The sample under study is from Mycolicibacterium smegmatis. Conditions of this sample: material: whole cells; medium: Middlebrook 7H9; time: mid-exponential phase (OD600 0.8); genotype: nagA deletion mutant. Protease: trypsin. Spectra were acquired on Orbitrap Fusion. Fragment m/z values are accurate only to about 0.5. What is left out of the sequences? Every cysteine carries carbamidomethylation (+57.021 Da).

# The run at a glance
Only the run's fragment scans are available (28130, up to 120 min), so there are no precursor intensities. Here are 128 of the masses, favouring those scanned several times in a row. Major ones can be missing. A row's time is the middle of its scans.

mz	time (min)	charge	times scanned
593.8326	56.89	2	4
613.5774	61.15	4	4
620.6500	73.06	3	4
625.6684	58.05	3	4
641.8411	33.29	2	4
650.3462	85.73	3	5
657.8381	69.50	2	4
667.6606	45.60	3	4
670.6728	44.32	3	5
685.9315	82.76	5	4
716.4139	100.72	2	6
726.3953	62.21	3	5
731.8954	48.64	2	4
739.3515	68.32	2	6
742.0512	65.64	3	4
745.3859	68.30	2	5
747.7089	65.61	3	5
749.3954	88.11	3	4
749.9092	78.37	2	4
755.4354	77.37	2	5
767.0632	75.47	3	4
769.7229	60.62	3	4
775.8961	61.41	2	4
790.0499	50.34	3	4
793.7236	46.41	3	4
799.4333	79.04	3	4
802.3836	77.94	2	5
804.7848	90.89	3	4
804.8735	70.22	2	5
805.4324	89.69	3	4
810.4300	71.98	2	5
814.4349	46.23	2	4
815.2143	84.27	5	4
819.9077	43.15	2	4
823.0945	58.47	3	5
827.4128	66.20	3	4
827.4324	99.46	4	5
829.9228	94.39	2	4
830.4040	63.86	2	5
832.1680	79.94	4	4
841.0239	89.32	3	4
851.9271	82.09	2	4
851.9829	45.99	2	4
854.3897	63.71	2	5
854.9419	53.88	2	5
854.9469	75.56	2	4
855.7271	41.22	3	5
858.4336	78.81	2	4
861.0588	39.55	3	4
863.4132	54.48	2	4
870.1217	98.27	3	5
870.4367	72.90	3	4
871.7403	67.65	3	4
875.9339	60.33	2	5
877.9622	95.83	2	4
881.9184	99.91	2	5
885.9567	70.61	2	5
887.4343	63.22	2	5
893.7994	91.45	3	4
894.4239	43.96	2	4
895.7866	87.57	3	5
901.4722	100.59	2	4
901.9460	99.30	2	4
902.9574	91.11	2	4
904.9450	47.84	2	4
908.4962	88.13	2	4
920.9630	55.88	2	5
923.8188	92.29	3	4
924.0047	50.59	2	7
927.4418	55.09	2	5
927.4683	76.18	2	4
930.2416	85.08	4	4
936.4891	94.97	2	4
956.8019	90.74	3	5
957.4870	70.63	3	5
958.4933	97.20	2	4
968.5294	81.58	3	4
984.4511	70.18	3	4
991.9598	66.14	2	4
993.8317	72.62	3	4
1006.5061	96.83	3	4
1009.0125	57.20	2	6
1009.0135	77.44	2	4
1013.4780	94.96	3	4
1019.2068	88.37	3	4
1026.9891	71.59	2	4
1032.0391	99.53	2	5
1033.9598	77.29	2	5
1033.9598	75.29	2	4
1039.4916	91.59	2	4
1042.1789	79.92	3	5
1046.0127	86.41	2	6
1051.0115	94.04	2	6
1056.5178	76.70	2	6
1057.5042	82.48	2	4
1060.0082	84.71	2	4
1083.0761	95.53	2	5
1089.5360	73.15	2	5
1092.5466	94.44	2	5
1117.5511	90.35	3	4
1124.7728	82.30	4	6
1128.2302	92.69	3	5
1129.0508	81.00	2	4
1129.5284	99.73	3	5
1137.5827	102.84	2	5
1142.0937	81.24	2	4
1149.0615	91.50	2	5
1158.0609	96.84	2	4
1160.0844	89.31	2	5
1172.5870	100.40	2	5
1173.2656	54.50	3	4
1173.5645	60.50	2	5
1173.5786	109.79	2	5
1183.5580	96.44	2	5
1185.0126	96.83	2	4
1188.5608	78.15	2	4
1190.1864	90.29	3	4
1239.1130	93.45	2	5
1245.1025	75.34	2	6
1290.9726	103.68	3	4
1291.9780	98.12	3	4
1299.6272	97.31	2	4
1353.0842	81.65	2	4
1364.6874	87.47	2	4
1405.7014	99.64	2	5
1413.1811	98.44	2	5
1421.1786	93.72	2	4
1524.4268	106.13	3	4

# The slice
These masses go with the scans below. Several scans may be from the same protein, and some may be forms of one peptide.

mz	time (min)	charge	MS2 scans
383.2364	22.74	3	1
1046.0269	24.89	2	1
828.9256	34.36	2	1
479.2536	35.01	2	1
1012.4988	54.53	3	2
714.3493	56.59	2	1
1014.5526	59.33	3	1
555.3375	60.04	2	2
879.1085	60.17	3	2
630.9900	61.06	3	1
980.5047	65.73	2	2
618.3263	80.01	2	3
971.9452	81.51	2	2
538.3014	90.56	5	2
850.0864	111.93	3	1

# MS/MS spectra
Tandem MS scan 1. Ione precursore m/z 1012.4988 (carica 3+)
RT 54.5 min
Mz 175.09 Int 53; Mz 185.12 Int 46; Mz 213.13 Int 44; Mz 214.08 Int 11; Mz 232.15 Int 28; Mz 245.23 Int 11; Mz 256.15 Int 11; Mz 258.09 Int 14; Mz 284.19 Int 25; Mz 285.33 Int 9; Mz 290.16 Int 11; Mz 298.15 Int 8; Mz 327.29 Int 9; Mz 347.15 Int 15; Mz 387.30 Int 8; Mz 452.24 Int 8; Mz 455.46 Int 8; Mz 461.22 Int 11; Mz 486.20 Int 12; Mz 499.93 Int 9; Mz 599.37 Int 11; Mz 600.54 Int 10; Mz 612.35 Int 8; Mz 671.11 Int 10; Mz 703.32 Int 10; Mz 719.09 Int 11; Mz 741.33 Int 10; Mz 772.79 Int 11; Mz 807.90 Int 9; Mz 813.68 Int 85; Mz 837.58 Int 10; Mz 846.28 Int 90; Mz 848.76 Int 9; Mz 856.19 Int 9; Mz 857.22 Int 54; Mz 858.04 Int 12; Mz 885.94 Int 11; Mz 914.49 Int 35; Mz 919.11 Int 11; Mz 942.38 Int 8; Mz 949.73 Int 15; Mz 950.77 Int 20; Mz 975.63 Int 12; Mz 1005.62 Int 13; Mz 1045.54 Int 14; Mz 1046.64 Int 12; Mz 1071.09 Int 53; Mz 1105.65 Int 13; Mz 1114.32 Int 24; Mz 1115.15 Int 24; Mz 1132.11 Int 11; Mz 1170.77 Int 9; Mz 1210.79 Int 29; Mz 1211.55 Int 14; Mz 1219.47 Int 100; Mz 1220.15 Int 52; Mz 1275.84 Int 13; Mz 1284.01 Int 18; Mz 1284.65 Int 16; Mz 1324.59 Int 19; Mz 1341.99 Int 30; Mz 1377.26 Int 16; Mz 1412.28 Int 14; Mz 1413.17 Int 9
What each peak is: y_1 175.09 | a_2 185.12 | b_2 213.13 | a_3 256.15 | b_3 284.19 | y_2 290.16 | b_5-H2O 452.24 | b_6 599.37 | y_15++ 846.28 | y_23+++ 856.19 | y_16++ 914.49 | y_20++ 1114.32 | y_21++ 1170.77 | y_22++ 1219.47 | y_23++ 1284.01 | y_26++ 1412.28
Likeliest peptide: VLAADEPLSLQAHPSAAQAQEGFEREDR
Probability: 90%

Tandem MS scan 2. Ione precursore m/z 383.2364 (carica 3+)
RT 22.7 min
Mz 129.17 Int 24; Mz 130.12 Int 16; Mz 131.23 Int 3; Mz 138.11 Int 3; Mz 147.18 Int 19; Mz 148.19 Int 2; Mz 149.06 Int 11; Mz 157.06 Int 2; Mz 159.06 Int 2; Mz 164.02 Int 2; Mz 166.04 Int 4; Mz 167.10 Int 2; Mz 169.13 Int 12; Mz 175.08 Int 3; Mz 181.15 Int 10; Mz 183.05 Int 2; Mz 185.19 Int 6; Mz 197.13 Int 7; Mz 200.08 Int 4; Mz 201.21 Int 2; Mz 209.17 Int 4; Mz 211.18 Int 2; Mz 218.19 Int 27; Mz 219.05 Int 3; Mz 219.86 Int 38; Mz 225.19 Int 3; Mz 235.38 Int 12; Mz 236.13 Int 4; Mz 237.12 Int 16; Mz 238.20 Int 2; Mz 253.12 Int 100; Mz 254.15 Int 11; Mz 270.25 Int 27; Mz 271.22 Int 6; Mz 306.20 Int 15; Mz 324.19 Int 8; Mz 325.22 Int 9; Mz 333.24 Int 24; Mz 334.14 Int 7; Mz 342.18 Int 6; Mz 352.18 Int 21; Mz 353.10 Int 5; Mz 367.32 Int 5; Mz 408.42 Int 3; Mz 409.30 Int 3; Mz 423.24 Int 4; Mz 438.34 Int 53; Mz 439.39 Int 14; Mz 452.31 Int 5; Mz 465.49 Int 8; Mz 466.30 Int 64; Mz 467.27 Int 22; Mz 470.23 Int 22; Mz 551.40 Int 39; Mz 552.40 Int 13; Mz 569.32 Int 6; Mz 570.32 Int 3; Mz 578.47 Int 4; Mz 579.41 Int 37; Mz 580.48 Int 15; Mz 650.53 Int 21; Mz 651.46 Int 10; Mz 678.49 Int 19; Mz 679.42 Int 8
What each peak is: y_1-H2O 129.17 | y_1 147.18 | y_2 218.19 | b_2 270.25 | y_3 333.24 | b_3 367.32 | b_7++ 408.42 | a_4 438.34 | b_4 466.30 | b_4 M+1 467.27 | y_4 470.23 | y_5 569.32 | y_5 M+1 570.32 | b_5 579.41 | b_5 M+1 580.48 | b_6 678.49 | b_6 M+1 679.42
Likeliest peptide: LRPVIVHDAK
Probability: 99%

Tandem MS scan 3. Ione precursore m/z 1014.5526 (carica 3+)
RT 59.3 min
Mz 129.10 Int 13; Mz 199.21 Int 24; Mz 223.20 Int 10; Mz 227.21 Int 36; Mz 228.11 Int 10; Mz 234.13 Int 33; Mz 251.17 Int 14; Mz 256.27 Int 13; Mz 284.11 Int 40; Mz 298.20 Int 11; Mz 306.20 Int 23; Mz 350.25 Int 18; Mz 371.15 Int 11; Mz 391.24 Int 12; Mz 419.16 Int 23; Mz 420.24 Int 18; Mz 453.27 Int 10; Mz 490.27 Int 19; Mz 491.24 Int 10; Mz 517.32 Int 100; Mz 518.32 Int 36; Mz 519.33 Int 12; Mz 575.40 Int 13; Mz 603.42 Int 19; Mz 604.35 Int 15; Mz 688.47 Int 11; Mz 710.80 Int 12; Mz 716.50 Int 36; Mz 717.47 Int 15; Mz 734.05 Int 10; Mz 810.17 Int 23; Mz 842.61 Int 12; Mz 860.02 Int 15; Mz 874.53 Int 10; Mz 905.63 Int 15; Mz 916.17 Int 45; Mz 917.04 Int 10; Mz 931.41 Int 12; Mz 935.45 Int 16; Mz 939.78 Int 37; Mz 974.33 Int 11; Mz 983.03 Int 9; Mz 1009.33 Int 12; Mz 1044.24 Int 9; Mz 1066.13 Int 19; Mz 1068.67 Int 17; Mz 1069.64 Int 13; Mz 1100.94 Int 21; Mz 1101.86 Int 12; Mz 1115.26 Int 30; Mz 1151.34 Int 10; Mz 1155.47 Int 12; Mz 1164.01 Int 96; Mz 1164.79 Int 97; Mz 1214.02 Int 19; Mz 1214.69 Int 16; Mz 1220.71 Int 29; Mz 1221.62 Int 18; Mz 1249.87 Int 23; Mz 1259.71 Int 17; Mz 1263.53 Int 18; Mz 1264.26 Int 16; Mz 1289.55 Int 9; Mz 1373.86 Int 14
What each peak is: y_1-H2O 129.10 | a_2 199.21 | b_2 227.21 | y_2 234.13 | b_3 298.20 | y_3 420.24 | y_4 517.32 | y_4 M+1 518.32 | a_6 or b_16+++ 575.40 | b_6 603.42 | a_7 or y_13++ 688.47 | b_7 716.50 | b_7 M+1 717.47 | b_21+++ 734.05 | y_10 1068.67 | y_10 M+1 1069.64 | y_20++ 1115.26 | y_21++ 1164.01 | b_23++ 1214.02 | b_24++ 1263.53
Likeliest peptide: ILAPAHLPQEQSQRPGHIPGAINVPWSK
Probability: 90%

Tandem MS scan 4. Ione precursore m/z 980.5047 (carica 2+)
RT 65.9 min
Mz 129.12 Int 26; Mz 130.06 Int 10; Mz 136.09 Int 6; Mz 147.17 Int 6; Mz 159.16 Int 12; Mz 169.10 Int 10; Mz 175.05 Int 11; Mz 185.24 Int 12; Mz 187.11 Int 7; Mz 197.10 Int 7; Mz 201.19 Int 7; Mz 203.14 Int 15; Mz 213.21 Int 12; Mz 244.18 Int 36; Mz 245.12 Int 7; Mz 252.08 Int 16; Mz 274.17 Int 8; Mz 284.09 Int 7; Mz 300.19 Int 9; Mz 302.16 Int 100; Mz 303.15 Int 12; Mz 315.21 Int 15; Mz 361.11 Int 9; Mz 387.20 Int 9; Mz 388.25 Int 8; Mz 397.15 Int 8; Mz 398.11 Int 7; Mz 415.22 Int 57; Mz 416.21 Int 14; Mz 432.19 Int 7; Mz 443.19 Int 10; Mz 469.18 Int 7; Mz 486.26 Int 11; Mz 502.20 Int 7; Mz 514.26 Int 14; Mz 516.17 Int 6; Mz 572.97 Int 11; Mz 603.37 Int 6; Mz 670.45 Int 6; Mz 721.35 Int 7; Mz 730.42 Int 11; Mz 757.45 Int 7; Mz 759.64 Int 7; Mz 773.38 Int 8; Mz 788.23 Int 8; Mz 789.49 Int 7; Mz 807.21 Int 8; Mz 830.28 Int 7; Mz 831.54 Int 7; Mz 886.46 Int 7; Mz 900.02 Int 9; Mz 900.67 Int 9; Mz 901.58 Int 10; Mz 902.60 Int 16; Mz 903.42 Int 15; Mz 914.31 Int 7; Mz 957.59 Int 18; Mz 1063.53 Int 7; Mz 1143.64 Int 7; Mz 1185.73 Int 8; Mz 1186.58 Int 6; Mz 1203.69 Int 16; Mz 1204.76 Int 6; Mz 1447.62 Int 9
What each peak is: y_1-H2O 129.12 | y_1 147.17 | immonium W 159.16 | a_2 175.05 | b_2 203.14 | y_2 244.18 | a_3 274.17 | b_3-H2O 284.09 | b_3 302.16 | y_3 315.21 | a_4 387.20 | b_4-H2O 397.15 | b_4 415.22 | b_4 M+1 416.21 | y_4 443.19 | a_5 486.26 | b_5 514.26 | y_6 670.45 | y_7 757.45 | y_14++ 773.38 | a_8 789.49 | y_8 886.46 | y_9 957.59 | y_10 1143.64 | b_11 1203.69 | b_11 M+1 1204.76
Likeliest peptide: SDVLVSTDWAESNLKAPK
Probability: 99%

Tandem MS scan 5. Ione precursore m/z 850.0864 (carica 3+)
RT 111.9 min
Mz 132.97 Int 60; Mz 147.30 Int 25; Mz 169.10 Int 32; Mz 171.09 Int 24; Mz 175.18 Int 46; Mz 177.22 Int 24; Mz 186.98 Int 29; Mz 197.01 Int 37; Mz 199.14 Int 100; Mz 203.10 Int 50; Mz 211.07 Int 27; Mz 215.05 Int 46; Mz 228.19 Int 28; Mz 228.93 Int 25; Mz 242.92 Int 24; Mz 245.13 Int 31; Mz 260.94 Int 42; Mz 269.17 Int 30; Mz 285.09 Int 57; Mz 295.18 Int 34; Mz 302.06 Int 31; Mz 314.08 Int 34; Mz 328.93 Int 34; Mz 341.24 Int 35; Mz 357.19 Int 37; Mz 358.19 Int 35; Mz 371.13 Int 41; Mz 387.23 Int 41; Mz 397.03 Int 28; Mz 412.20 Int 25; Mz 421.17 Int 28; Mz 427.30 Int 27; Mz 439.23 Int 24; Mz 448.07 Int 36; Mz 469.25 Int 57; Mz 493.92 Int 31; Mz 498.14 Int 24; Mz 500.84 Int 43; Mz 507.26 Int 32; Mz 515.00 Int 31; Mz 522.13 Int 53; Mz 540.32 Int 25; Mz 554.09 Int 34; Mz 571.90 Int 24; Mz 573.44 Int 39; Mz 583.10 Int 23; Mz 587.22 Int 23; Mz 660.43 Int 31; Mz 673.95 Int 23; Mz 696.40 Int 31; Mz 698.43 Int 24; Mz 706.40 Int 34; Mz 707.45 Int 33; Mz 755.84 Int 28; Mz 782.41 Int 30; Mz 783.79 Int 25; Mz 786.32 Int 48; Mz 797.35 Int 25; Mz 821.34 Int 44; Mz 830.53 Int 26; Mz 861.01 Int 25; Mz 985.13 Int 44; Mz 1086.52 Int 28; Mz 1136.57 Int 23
What each peak is: b_2-H2O 171.09 | y_1 175.18 | y_3++ 211.07 | y_3 421.17 | y_4 522.13 | y_12++ 660.43 | b_14-H2O++ 698.43 | y_6 706.40 | b_15-H2O++ 755.84 | y_7 821.34 | y_20-H2O++ 1086.52
Likeliest peptide: STVADDLTLALELADQADALTMDR
Probability: 90%

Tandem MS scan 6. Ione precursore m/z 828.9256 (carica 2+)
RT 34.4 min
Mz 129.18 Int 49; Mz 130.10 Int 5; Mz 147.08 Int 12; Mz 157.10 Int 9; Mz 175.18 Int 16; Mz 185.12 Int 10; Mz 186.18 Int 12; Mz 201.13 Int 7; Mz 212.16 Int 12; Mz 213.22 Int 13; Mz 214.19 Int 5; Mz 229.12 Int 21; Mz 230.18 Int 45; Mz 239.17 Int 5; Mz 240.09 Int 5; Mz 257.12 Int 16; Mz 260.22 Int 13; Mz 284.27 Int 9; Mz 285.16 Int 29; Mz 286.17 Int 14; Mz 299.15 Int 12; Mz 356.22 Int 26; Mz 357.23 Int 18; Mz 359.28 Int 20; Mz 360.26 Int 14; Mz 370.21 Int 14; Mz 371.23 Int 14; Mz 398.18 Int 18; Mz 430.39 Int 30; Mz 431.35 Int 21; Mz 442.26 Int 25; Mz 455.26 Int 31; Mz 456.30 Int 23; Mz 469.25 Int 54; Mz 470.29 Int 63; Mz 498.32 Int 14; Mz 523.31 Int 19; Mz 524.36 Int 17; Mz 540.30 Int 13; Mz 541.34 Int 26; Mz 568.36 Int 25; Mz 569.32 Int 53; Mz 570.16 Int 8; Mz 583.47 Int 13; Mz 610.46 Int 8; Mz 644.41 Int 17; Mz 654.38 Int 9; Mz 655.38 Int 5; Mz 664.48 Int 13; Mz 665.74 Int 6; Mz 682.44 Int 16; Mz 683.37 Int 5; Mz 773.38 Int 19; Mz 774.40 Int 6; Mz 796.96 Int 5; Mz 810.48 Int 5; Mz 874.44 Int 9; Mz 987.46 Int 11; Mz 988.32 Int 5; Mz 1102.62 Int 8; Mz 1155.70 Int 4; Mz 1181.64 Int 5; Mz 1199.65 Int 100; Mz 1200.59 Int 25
What each peak is: y_1-H2O 157.10 | y_1 175.18 | a_2 201.13 | b_2 229.12 | a_4 430.39 | y_12++ 664.48 | y_7 773.38 | y_7 M+1 774.40 | y_8 874.44 | y_9 987.46 | y_9 M+1 988.32 | y_10 1102.62 | y_11 1199.65 | y_11 M+1 1200.59
Likeliest peptide: VETKPDLTPVTDADR
Probability: 99%

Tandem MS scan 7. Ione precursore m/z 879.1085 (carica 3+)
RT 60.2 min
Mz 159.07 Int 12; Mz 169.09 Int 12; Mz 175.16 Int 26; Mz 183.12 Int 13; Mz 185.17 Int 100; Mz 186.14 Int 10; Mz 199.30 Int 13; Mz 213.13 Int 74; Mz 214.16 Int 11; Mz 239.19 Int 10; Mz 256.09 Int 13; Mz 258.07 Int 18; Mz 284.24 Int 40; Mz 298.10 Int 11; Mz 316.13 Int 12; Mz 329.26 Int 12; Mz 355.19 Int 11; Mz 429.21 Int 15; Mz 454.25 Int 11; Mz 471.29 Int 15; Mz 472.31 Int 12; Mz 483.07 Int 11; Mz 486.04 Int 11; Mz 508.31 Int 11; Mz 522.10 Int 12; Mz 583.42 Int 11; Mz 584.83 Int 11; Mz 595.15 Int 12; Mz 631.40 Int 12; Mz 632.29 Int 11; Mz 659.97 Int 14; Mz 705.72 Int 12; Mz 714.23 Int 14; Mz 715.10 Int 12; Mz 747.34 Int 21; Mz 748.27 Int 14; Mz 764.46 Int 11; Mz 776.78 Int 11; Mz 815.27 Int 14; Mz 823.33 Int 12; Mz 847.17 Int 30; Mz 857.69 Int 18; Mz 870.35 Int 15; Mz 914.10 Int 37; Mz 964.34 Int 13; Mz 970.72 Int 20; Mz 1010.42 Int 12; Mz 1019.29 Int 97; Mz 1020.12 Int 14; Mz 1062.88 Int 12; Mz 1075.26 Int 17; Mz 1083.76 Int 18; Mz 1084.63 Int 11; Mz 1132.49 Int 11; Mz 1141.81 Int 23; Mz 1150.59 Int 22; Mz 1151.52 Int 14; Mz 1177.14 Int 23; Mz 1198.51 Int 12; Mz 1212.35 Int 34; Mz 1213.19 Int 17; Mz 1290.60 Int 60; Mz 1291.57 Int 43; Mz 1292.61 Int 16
Relative to scan 1, the neutral mass is about 400.17 Da lighter. Shared peaks include that scan's b_2, b_3 and y_1. Moved by the same mass, divided by the ion's charge: scan 1's y_16++ to 714.23 (y_13++ here), y_20++ to 914.10 (y_17++ here), y_21++ to 970.72 (y_18++ here), y_22++ to 1019.29 (y_19++ here), y_23++ to 1083.76 (y_20++ here).
What each peak is: y_1 175.16 | a_2 185.17 | b_2 213.13 | b_3 284.24 | b_4 355.19 | y_4 508.31 | y_13++ 714.23 | y_6-H2O 747.34 | y_16++ 870.35 | y_17++ 914.10 | y_8 964.34 | y_18++ 970.72 | y_19++ 1019.29 | y_20++ 1083.76 | y_23++ 1212.35 | y_12 1290.60 | y_12 M+1 1291.57
Likeliest peptide: VLAADEPLSLQAHPSAAQAQEGFER
Probability: 99%

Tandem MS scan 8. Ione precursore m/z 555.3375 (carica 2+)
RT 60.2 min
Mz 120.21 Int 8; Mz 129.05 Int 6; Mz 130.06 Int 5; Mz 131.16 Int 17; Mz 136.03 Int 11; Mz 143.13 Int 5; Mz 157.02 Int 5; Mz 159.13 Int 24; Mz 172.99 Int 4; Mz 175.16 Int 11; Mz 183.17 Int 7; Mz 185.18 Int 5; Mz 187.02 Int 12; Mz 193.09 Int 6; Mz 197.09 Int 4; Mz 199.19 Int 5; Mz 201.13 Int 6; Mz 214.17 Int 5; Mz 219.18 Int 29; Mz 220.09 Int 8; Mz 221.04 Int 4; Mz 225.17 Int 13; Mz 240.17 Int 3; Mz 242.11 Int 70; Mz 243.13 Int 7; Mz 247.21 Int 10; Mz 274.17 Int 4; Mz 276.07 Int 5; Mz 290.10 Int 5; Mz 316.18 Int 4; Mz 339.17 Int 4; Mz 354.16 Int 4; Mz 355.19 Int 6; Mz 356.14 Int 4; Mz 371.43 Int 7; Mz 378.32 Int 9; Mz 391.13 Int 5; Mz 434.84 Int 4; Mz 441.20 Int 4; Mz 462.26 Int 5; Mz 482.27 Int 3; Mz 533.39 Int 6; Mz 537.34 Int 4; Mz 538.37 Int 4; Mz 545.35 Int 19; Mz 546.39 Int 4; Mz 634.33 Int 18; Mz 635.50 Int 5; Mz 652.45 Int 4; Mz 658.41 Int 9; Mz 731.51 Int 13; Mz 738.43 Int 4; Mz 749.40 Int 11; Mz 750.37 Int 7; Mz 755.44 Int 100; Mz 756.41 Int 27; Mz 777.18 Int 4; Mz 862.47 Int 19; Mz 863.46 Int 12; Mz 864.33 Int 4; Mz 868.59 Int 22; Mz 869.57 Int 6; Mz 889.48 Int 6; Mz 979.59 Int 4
What each peak is: y_1 175.16 | a_2 214.17 | b_2-NH3 225.17 | b_2 242.11 | y_2 274.17 | y_3-NH3 354.16 | b_3 355.19 | y_7++ 378.32 | y_8++ 434.84 | y_4-NH3 441.20 | y_5 545.35 | b_6-H2O 634.33 | b_6 652.45 | y_6 658.41 | y_7-NH3 738.43 | y_7 755.44 | y_7 M+1 756.41 | y_8 868.59 | y_8 M+1 869.57 | y_9-NH3 979.59
Likeliest peptide: LQIPISSPVR
Probability: 99%

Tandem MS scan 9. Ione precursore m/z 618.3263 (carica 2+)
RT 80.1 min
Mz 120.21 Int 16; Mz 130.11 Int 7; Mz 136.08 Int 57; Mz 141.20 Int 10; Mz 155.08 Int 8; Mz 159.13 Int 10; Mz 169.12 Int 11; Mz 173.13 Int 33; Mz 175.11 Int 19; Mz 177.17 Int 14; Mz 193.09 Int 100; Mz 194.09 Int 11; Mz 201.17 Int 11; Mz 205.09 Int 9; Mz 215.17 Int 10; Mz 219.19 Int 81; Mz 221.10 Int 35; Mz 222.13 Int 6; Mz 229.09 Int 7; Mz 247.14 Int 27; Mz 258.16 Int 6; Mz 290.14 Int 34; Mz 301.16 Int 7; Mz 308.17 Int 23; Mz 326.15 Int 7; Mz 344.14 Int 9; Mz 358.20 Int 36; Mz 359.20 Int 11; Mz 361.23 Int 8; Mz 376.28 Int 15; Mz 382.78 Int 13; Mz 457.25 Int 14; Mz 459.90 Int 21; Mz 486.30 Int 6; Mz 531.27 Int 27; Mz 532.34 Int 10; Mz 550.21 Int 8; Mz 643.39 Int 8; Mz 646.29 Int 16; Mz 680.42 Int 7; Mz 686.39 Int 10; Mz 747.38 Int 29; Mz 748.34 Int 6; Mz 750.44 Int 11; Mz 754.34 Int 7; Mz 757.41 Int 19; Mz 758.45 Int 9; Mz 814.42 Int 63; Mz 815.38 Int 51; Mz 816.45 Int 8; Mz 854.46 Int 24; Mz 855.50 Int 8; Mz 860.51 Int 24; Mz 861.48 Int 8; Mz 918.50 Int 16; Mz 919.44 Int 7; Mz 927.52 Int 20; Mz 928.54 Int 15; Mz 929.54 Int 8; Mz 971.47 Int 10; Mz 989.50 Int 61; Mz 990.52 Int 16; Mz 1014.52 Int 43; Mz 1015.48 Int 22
What each peak is: immonium W 159.13 | y_1 175.11 | a_2 219.19 | b_2-H2O 229.09 | b_2 247.14 | y_2-NH3 344.14 | b_3-H2O 358.20 | b_3-H2O M+1 359.20 | y_2 361.23 | b_3 376.28 | y_8-H2O++ 486.30 | y_4 531.27 | y_4 M+1 532.34 | y_5 646.29 | y_6 747.38 | y_7 860.51 | y_7 M+1 861.48 | y_8-H2O 971.47 | y_8 989.50 | y_8 M+1 990.52
Likeliest peptide: FVELTDAVWR
Probability: 99%

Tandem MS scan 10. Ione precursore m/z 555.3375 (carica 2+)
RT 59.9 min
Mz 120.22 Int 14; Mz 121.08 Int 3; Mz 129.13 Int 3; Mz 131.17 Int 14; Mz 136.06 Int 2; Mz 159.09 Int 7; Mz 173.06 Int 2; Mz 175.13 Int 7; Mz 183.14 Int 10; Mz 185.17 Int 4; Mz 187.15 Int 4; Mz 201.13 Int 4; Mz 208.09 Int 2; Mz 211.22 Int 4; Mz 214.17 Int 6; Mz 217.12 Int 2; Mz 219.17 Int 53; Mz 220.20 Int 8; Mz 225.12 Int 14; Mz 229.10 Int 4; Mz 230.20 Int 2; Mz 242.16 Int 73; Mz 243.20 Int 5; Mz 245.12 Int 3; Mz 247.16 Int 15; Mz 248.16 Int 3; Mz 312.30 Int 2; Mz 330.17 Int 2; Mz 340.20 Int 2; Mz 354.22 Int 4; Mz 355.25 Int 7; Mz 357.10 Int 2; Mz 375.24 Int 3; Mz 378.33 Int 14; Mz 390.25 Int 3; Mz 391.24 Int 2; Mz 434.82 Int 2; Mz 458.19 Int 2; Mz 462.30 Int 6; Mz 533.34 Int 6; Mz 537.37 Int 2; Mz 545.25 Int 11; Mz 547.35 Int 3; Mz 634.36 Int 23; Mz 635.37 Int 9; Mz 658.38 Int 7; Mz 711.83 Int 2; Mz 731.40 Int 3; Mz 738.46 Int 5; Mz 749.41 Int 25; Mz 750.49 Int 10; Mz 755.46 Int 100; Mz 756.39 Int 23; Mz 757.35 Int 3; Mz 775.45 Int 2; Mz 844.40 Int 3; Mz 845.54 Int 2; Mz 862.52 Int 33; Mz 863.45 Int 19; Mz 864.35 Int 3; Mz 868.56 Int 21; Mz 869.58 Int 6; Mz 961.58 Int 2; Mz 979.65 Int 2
Same precursor as scan 8 and at about the same time. The peaks in common include scan 8's b_3, y_1, y_5, y_6, y_7, y_7++, y_8 and y_8++.
What each peak is: y_1 175.13 | a_2 214.17 | b_2-NH3 225.12 | b_2 242.16 | y_3-NH3 354.22 | b_3 355.25 | y_7++ 378.33 | y_8++ 434.82 | y_4 458.19 | a_5 537.37 | y_5 545.25 | b_5-H2O 547.35 | b_6-H2O 634.36 | y_6 658.38 | y_7-NH3 738.46 | y_7 755.46 | y_7 M+1 756.39 | y_8 868.56 | y_8 M+1 869.58 | y_9-NH3 979.65
Likeliest peptide: LQIPISSPVR
Probability: 99%

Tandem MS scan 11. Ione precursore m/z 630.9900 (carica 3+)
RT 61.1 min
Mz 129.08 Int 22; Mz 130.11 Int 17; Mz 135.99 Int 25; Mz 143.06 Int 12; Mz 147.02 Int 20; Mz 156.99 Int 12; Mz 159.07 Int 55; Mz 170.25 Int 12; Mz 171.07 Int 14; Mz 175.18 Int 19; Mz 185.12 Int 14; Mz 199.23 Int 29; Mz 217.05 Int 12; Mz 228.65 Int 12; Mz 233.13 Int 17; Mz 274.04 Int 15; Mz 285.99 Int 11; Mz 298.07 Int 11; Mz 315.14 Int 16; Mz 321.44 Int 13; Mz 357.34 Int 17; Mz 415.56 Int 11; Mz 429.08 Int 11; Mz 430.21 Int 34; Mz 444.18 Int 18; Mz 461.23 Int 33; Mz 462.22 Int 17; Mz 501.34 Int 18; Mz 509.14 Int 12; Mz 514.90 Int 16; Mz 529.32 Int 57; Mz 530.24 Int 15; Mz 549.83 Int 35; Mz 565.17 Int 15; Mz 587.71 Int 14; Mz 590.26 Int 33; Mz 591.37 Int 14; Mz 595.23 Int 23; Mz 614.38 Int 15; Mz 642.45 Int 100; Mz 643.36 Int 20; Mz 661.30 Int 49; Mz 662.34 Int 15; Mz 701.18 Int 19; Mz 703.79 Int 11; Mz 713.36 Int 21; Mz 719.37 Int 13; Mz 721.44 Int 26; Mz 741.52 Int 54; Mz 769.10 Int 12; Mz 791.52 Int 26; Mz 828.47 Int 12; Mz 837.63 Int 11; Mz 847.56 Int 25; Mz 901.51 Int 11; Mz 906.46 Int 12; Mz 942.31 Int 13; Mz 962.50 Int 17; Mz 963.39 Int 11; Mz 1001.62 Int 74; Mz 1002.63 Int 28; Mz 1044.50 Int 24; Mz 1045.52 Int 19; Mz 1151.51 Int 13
What each peak is: y_1-H2O 129.08 | y_1 147.02 | immonium W 159.07 | b_3-NH3 298.07 | b_3 315.14 | b_4 430.21 | y_4-NH3 444.18 | y_4 461.23 | b_5 529.32 | b_5 M+1 530.24 | y_5 590.26 | y_5 M+1 591.37 | a_6 614.38 | b_6 or b_12-H2O++ 642.45 | y_6 661.30 | y_6 M+1 662.34 | b_7 741.52 | b_8 828.47 | y_7 847.56 | y_8 962.50 | y_8 M+1 963.39 | b_10 1044.50 | b_10 M+1 1045.52
Likeliest peptide: ARSDVLVSTDWAESNLK
Probability: 99%

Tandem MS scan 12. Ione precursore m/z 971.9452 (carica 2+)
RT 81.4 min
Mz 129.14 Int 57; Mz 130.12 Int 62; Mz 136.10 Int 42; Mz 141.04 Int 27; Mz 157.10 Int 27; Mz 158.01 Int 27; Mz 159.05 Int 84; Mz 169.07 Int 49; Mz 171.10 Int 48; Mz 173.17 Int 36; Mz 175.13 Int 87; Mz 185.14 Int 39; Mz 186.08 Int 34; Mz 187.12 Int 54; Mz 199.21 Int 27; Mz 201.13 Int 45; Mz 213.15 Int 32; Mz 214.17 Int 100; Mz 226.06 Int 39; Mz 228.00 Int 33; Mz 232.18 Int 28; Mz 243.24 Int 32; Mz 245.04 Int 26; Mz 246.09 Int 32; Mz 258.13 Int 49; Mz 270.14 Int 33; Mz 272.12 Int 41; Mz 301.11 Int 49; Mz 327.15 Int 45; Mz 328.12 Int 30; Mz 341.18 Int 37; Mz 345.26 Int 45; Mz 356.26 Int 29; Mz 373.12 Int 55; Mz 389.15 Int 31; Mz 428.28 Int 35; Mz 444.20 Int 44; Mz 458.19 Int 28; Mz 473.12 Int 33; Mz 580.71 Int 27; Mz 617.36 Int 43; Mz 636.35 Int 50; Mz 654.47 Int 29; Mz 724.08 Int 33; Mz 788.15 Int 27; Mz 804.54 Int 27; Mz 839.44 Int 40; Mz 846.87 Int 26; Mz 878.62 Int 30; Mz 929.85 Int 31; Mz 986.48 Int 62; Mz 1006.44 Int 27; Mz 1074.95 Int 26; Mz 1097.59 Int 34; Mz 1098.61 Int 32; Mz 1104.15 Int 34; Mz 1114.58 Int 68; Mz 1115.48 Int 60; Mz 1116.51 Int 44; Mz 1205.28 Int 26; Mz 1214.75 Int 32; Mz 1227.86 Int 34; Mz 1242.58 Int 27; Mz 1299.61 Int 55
What each peak is: y_1-H2O 157.10 | y_1 175.13 | a_2 345.26 | b_2 373.12 | b_3 444.20 | y_8 839.44 | y_9 986.48 | y_11 1114.58 | y_11 M+1 1115.48 | y_12 1242.58 | y_13 1299.61
Likeliest peptide: WWAAEGQGAFGSFNGTTR
Probability: 99%

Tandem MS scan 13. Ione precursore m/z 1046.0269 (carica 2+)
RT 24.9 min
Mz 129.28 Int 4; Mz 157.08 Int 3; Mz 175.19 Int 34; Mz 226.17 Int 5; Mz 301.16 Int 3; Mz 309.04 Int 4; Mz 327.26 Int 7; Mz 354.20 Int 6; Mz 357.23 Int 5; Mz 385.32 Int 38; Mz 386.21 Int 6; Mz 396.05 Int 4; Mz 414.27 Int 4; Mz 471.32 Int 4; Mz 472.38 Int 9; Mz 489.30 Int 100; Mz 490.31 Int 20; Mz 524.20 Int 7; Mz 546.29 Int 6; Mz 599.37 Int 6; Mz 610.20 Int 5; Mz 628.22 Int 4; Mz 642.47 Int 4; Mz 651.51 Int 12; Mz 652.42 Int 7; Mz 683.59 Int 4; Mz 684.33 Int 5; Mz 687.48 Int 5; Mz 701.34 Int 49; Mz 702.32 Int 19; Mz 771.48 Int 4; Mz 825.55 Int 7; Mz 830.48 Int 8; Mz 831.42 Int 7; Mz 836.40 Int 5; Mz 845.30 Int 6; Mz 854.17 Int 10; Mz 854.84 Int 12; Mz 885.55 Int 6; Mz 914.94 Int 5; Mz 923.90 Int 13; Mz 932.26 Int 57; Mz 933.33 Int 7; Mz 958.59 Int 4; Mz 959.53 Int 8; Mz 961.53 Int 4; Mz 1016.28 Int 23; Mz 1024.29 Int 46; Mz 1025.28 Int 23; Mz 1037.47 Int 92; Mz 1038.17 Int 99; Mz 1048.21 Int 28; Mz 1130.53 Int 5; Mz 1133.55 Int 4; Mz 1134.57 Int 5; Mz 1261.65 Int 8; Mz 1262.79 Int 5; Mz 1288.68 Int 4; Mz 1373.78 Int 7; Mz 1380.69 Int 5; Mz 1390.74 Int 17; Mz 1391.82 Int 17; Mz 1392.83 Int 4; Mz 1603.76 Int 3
What each peak is: y_1-H2O 157.08 | y_1 175.19 | b_3 385.32 | b_3 M+1 386.21 | y_4-H2O 471.32 | y_4-NH3 472.38 | y_4 489.30 | y_4 M+1 490.31 | y_6-NH3 684.33 | y_6 701.34 | y_6 M+1 702.32 | y_7 830.48 | y_15++ 854.17 | y_16++ 932.26 | y_8 958.59 | b_8 961.53 | prec-H2O++ 1037.47 | y_10 1130.53 | b_10 1133.55 | b_11 1261.65 | b_11 M+1 1262.79 | b_12-NH3 1373.78 | y_12 1380.69 | b_12 1390.74 | b_12 M+1 1391.82
Likeliest peptide: VERPQTSYTAKEPDNSIR
Probability: 99%

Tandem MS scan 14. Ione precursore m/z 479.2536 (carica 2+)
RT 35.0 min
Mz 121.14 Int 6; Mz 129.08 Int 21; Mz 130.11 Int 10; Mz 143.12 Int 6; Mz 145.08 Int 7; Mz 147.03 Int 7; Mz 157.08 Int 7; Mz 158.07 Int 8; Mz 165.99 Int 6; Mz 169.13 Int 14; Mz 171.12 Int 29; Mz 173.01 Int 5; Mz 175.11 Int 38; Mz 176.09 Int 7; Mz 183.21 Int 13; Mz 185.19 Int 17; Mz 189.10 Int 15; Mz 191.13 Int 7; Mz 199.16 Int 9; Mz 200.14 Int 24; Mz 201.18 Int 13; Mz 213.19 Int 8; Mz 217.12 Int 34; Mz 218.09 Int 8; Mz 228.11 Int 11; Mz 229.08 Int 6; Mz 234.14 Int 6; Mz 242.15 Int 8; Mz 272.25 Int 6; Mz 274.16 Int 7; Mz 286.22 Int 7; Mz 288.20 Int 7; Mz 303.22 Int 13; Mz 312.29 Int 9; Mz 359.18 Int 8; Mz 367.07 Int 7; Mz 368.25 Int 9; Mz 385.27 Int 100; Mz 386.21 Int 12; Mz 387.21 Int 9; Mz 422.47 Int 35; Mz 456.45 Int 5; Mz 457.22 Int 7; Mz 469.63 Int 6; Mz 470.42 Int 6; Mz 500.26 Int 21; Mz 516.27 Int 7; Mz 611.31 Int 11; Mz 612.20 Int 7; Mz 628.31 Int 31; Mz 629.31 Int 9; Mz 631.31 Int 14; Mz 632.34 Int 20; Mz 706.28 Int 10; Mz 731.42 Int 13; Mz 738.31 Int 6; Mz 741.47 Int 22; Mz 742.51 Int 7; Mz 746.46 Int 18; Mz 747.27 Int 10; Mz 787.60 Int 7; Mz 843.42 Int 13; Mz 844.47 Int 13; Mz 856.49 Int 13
What each peak is: y_1-H2O 157.08 | y_1-NH3 158.07 | y_1 175.11 | a_2 189.10 | b_2-H2O 199.16 | b_2 217.12 | y_2 288.20 | y_3-NH3 368.25 | y_3 385.27 | y_3 M+1 386.21 | y_4 500.26 | y_5-NH3 611.31 | y_5 628.31 | y_5 M+1 629.31 | y_6 741.47 | y_6 M+1 742.51 | y_7 856.49
Likeliest peptide: TDLQDPIR
Probability: 99%

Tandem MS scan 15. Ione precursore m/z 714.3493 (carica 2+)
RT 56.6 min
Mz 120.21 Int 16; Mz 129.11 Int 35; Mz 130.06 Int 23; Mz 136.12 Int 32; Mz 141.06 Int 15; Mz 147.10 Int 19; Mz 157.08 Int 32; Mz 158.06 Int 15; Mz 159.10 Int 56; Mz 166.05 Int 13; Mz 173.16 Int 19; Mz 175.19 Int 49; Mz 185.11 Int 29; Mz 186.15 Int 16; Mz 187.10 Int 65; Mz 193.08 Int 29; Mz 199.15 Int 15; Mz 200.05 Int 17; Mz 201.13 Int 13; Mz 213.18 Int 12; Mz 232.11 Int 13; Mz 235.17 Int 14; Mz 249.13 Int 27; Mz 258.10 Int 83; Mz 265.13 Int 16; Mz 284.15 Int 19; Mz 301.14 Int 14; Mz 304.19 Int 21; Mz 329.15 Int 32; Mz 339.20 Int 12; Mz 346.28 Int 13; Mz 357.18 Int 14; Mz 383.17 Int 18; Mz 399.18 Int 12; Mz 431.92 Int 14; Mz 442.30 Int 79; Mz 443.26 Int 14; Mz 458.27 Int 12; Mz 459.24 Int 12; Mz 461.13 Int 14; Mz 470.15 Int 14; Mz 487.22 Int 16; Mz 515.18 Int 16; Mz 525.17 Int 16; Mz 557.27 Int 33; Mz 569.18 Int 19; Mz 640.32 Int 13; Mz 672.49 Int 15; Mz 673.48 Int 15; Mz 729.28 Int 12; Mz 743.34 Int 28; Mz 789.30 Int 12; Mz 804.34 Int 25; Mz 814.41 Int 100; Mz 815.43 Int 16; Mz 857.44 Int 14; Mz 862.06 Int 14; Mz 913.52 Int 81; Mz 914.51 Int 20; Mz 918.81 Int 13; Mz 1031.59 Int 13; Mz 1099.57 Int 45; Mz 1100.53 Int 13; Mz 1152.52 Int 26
What each peak is: y_1-H2O 157.08 | y_1 175.19 | b_2 187.10 | b_3 258.10 | a_4 301.14 | b_4 329.15 | y_4 442.30 | y_4 M+1 443.26 | a_5 487.22 | b_5 515.18 | y_5 557.27 | y_6 672.49 | y_7 743.34 | y_8 814.41 | y_8 M+1 815.43 | y_9 913.52 | y_9 M+1 914.51 | y_10 1099.57 | y_10 M+1 1100.53
Likeliest peptide: GEAAWVAADDGPIR
Probability: 99%

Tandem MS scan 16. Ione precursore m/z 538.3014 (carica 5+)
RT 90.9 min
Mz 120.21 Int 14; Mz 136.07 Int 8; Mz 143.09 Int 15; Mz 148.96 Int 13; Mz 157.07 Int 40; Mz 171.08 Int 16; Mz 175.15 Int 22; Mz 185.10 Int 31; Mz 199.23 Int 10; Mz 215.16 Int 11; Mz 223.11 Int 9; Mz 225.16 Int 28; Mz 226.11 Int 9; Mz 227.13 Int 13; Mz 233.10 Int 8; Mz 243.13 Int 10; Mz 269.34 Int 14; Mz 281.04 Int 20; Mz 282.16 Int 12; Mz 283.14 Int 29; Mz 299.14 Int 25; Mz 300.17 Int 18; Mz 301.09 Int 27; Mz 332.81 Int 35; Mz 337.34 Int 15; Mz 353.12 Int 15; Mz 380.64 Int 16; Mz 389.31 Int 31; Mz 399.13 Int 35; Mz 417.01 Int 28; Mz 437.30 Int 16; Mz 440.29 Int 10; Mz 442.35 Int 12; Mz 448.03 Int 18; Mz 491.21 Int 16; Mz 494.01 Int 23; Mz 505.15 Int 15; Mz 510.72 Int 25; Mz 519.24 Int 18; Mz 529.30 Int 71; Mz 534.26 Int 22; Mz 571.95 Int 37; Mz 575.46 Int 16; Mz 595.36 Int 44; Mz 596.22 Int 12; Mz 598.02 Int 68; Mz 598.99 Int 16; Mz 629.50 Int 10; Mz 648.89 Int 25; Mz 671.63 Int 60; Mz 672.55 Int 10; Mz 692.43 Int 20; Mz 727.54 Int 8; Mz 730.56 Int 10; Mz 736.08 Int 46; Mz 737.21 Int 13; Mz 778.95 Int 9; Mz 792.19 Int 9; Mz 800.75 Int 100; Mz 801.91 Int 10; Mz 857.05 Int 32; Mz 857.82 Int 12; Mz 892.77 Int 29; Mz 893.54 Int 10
What each peak is: immonium F 120.21 | y_1-H2O 157.07 | y_1 175.15 | b_2 225.16 | b_3 353.12 | y_4 442.35 | y_13+++ 491.21 | y_9++ 494.01 | y_10++ 529.30 | y_15+++ 571.95 | y_16+++ 595.36 | y_11++ 598.02 | y_12++ 671.63 | b_6 692.43 | y_13++ 736.08 | y_14++ 800.75 | y_15++ 857.05 | y_16++ 892.77
Likeliest peptide: SHKPELLVALEEFHALAGFRPVAR
Probability: 99%

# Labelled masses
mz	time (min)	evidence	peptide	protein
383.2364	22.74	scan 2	LRPVIVHDAK	manA
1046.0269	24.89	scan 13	VERPQTSYTAKEPDNSIR	MSMEG_5789
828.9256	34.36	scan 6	VETKPDLTPVTDADR	Histidinol-phosphatase (A0QU56)
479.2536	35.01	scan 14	TDLQDPIR	MSMEG_5789
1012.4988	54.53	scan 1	VLAADEPLSLQAHPSAAQAQEGFEREDR	manA
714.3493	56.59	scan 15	GEAAWVAADDGPIR	manA
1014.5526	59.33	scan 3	ILAPAHLPQEQSQRPGHIPGAINVPWSK	MSMEG_5789
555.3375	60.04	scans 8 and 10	LQIPISSPVR	manA
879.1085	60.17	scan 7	VLAADEPLSLQAHPSAAQAQEGFER	manA
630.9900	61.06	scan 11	ARSDVLVSTDWAESNLK	MSMEG_5789
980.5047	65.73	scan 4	SDVLVSTDWAESNLKAPK	MSMEG_5789
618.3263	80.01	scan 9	FVELTDAVWR	Histidinol-phosphatase (A0QU56)
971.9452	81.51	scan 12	WWAAEGQGAFGSFNGTTR	Histidinol-phosphatase (A0QU56)
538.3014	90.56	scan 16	SHKPELLVALEEFHALAGFRPVAR	manA
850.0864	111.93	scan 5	STVADDLTLALELADQADALTMDR	Histidinol-phosphatase (A0QU56)

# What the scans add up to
- Scans 1, 2, 7, 8, 10, 15 and 16: 6 peptides of mannose-6-phosphate isomerase (manA, I7G517). These scans cover residues 87-124, 130-153, 310-319 and 379-392 of its 408 residues.
- Scans 3, 4, 11, 13 and 14: 5 peptides of Putative thiosulfate sulfurtransferase (MSMEG_5789, A0R4C9). These scans cover residues 2-21, 49-56, 128-145 and 173-200 of its 277 residues.
- Scans 5, 6, 9 and 12: 4 peptides of Histidinol-phosphatase (MSMEG_2083, A0QU56). These scans cover residues 2-25, 33-47, 126-143 and 174-183 of its 260 residues.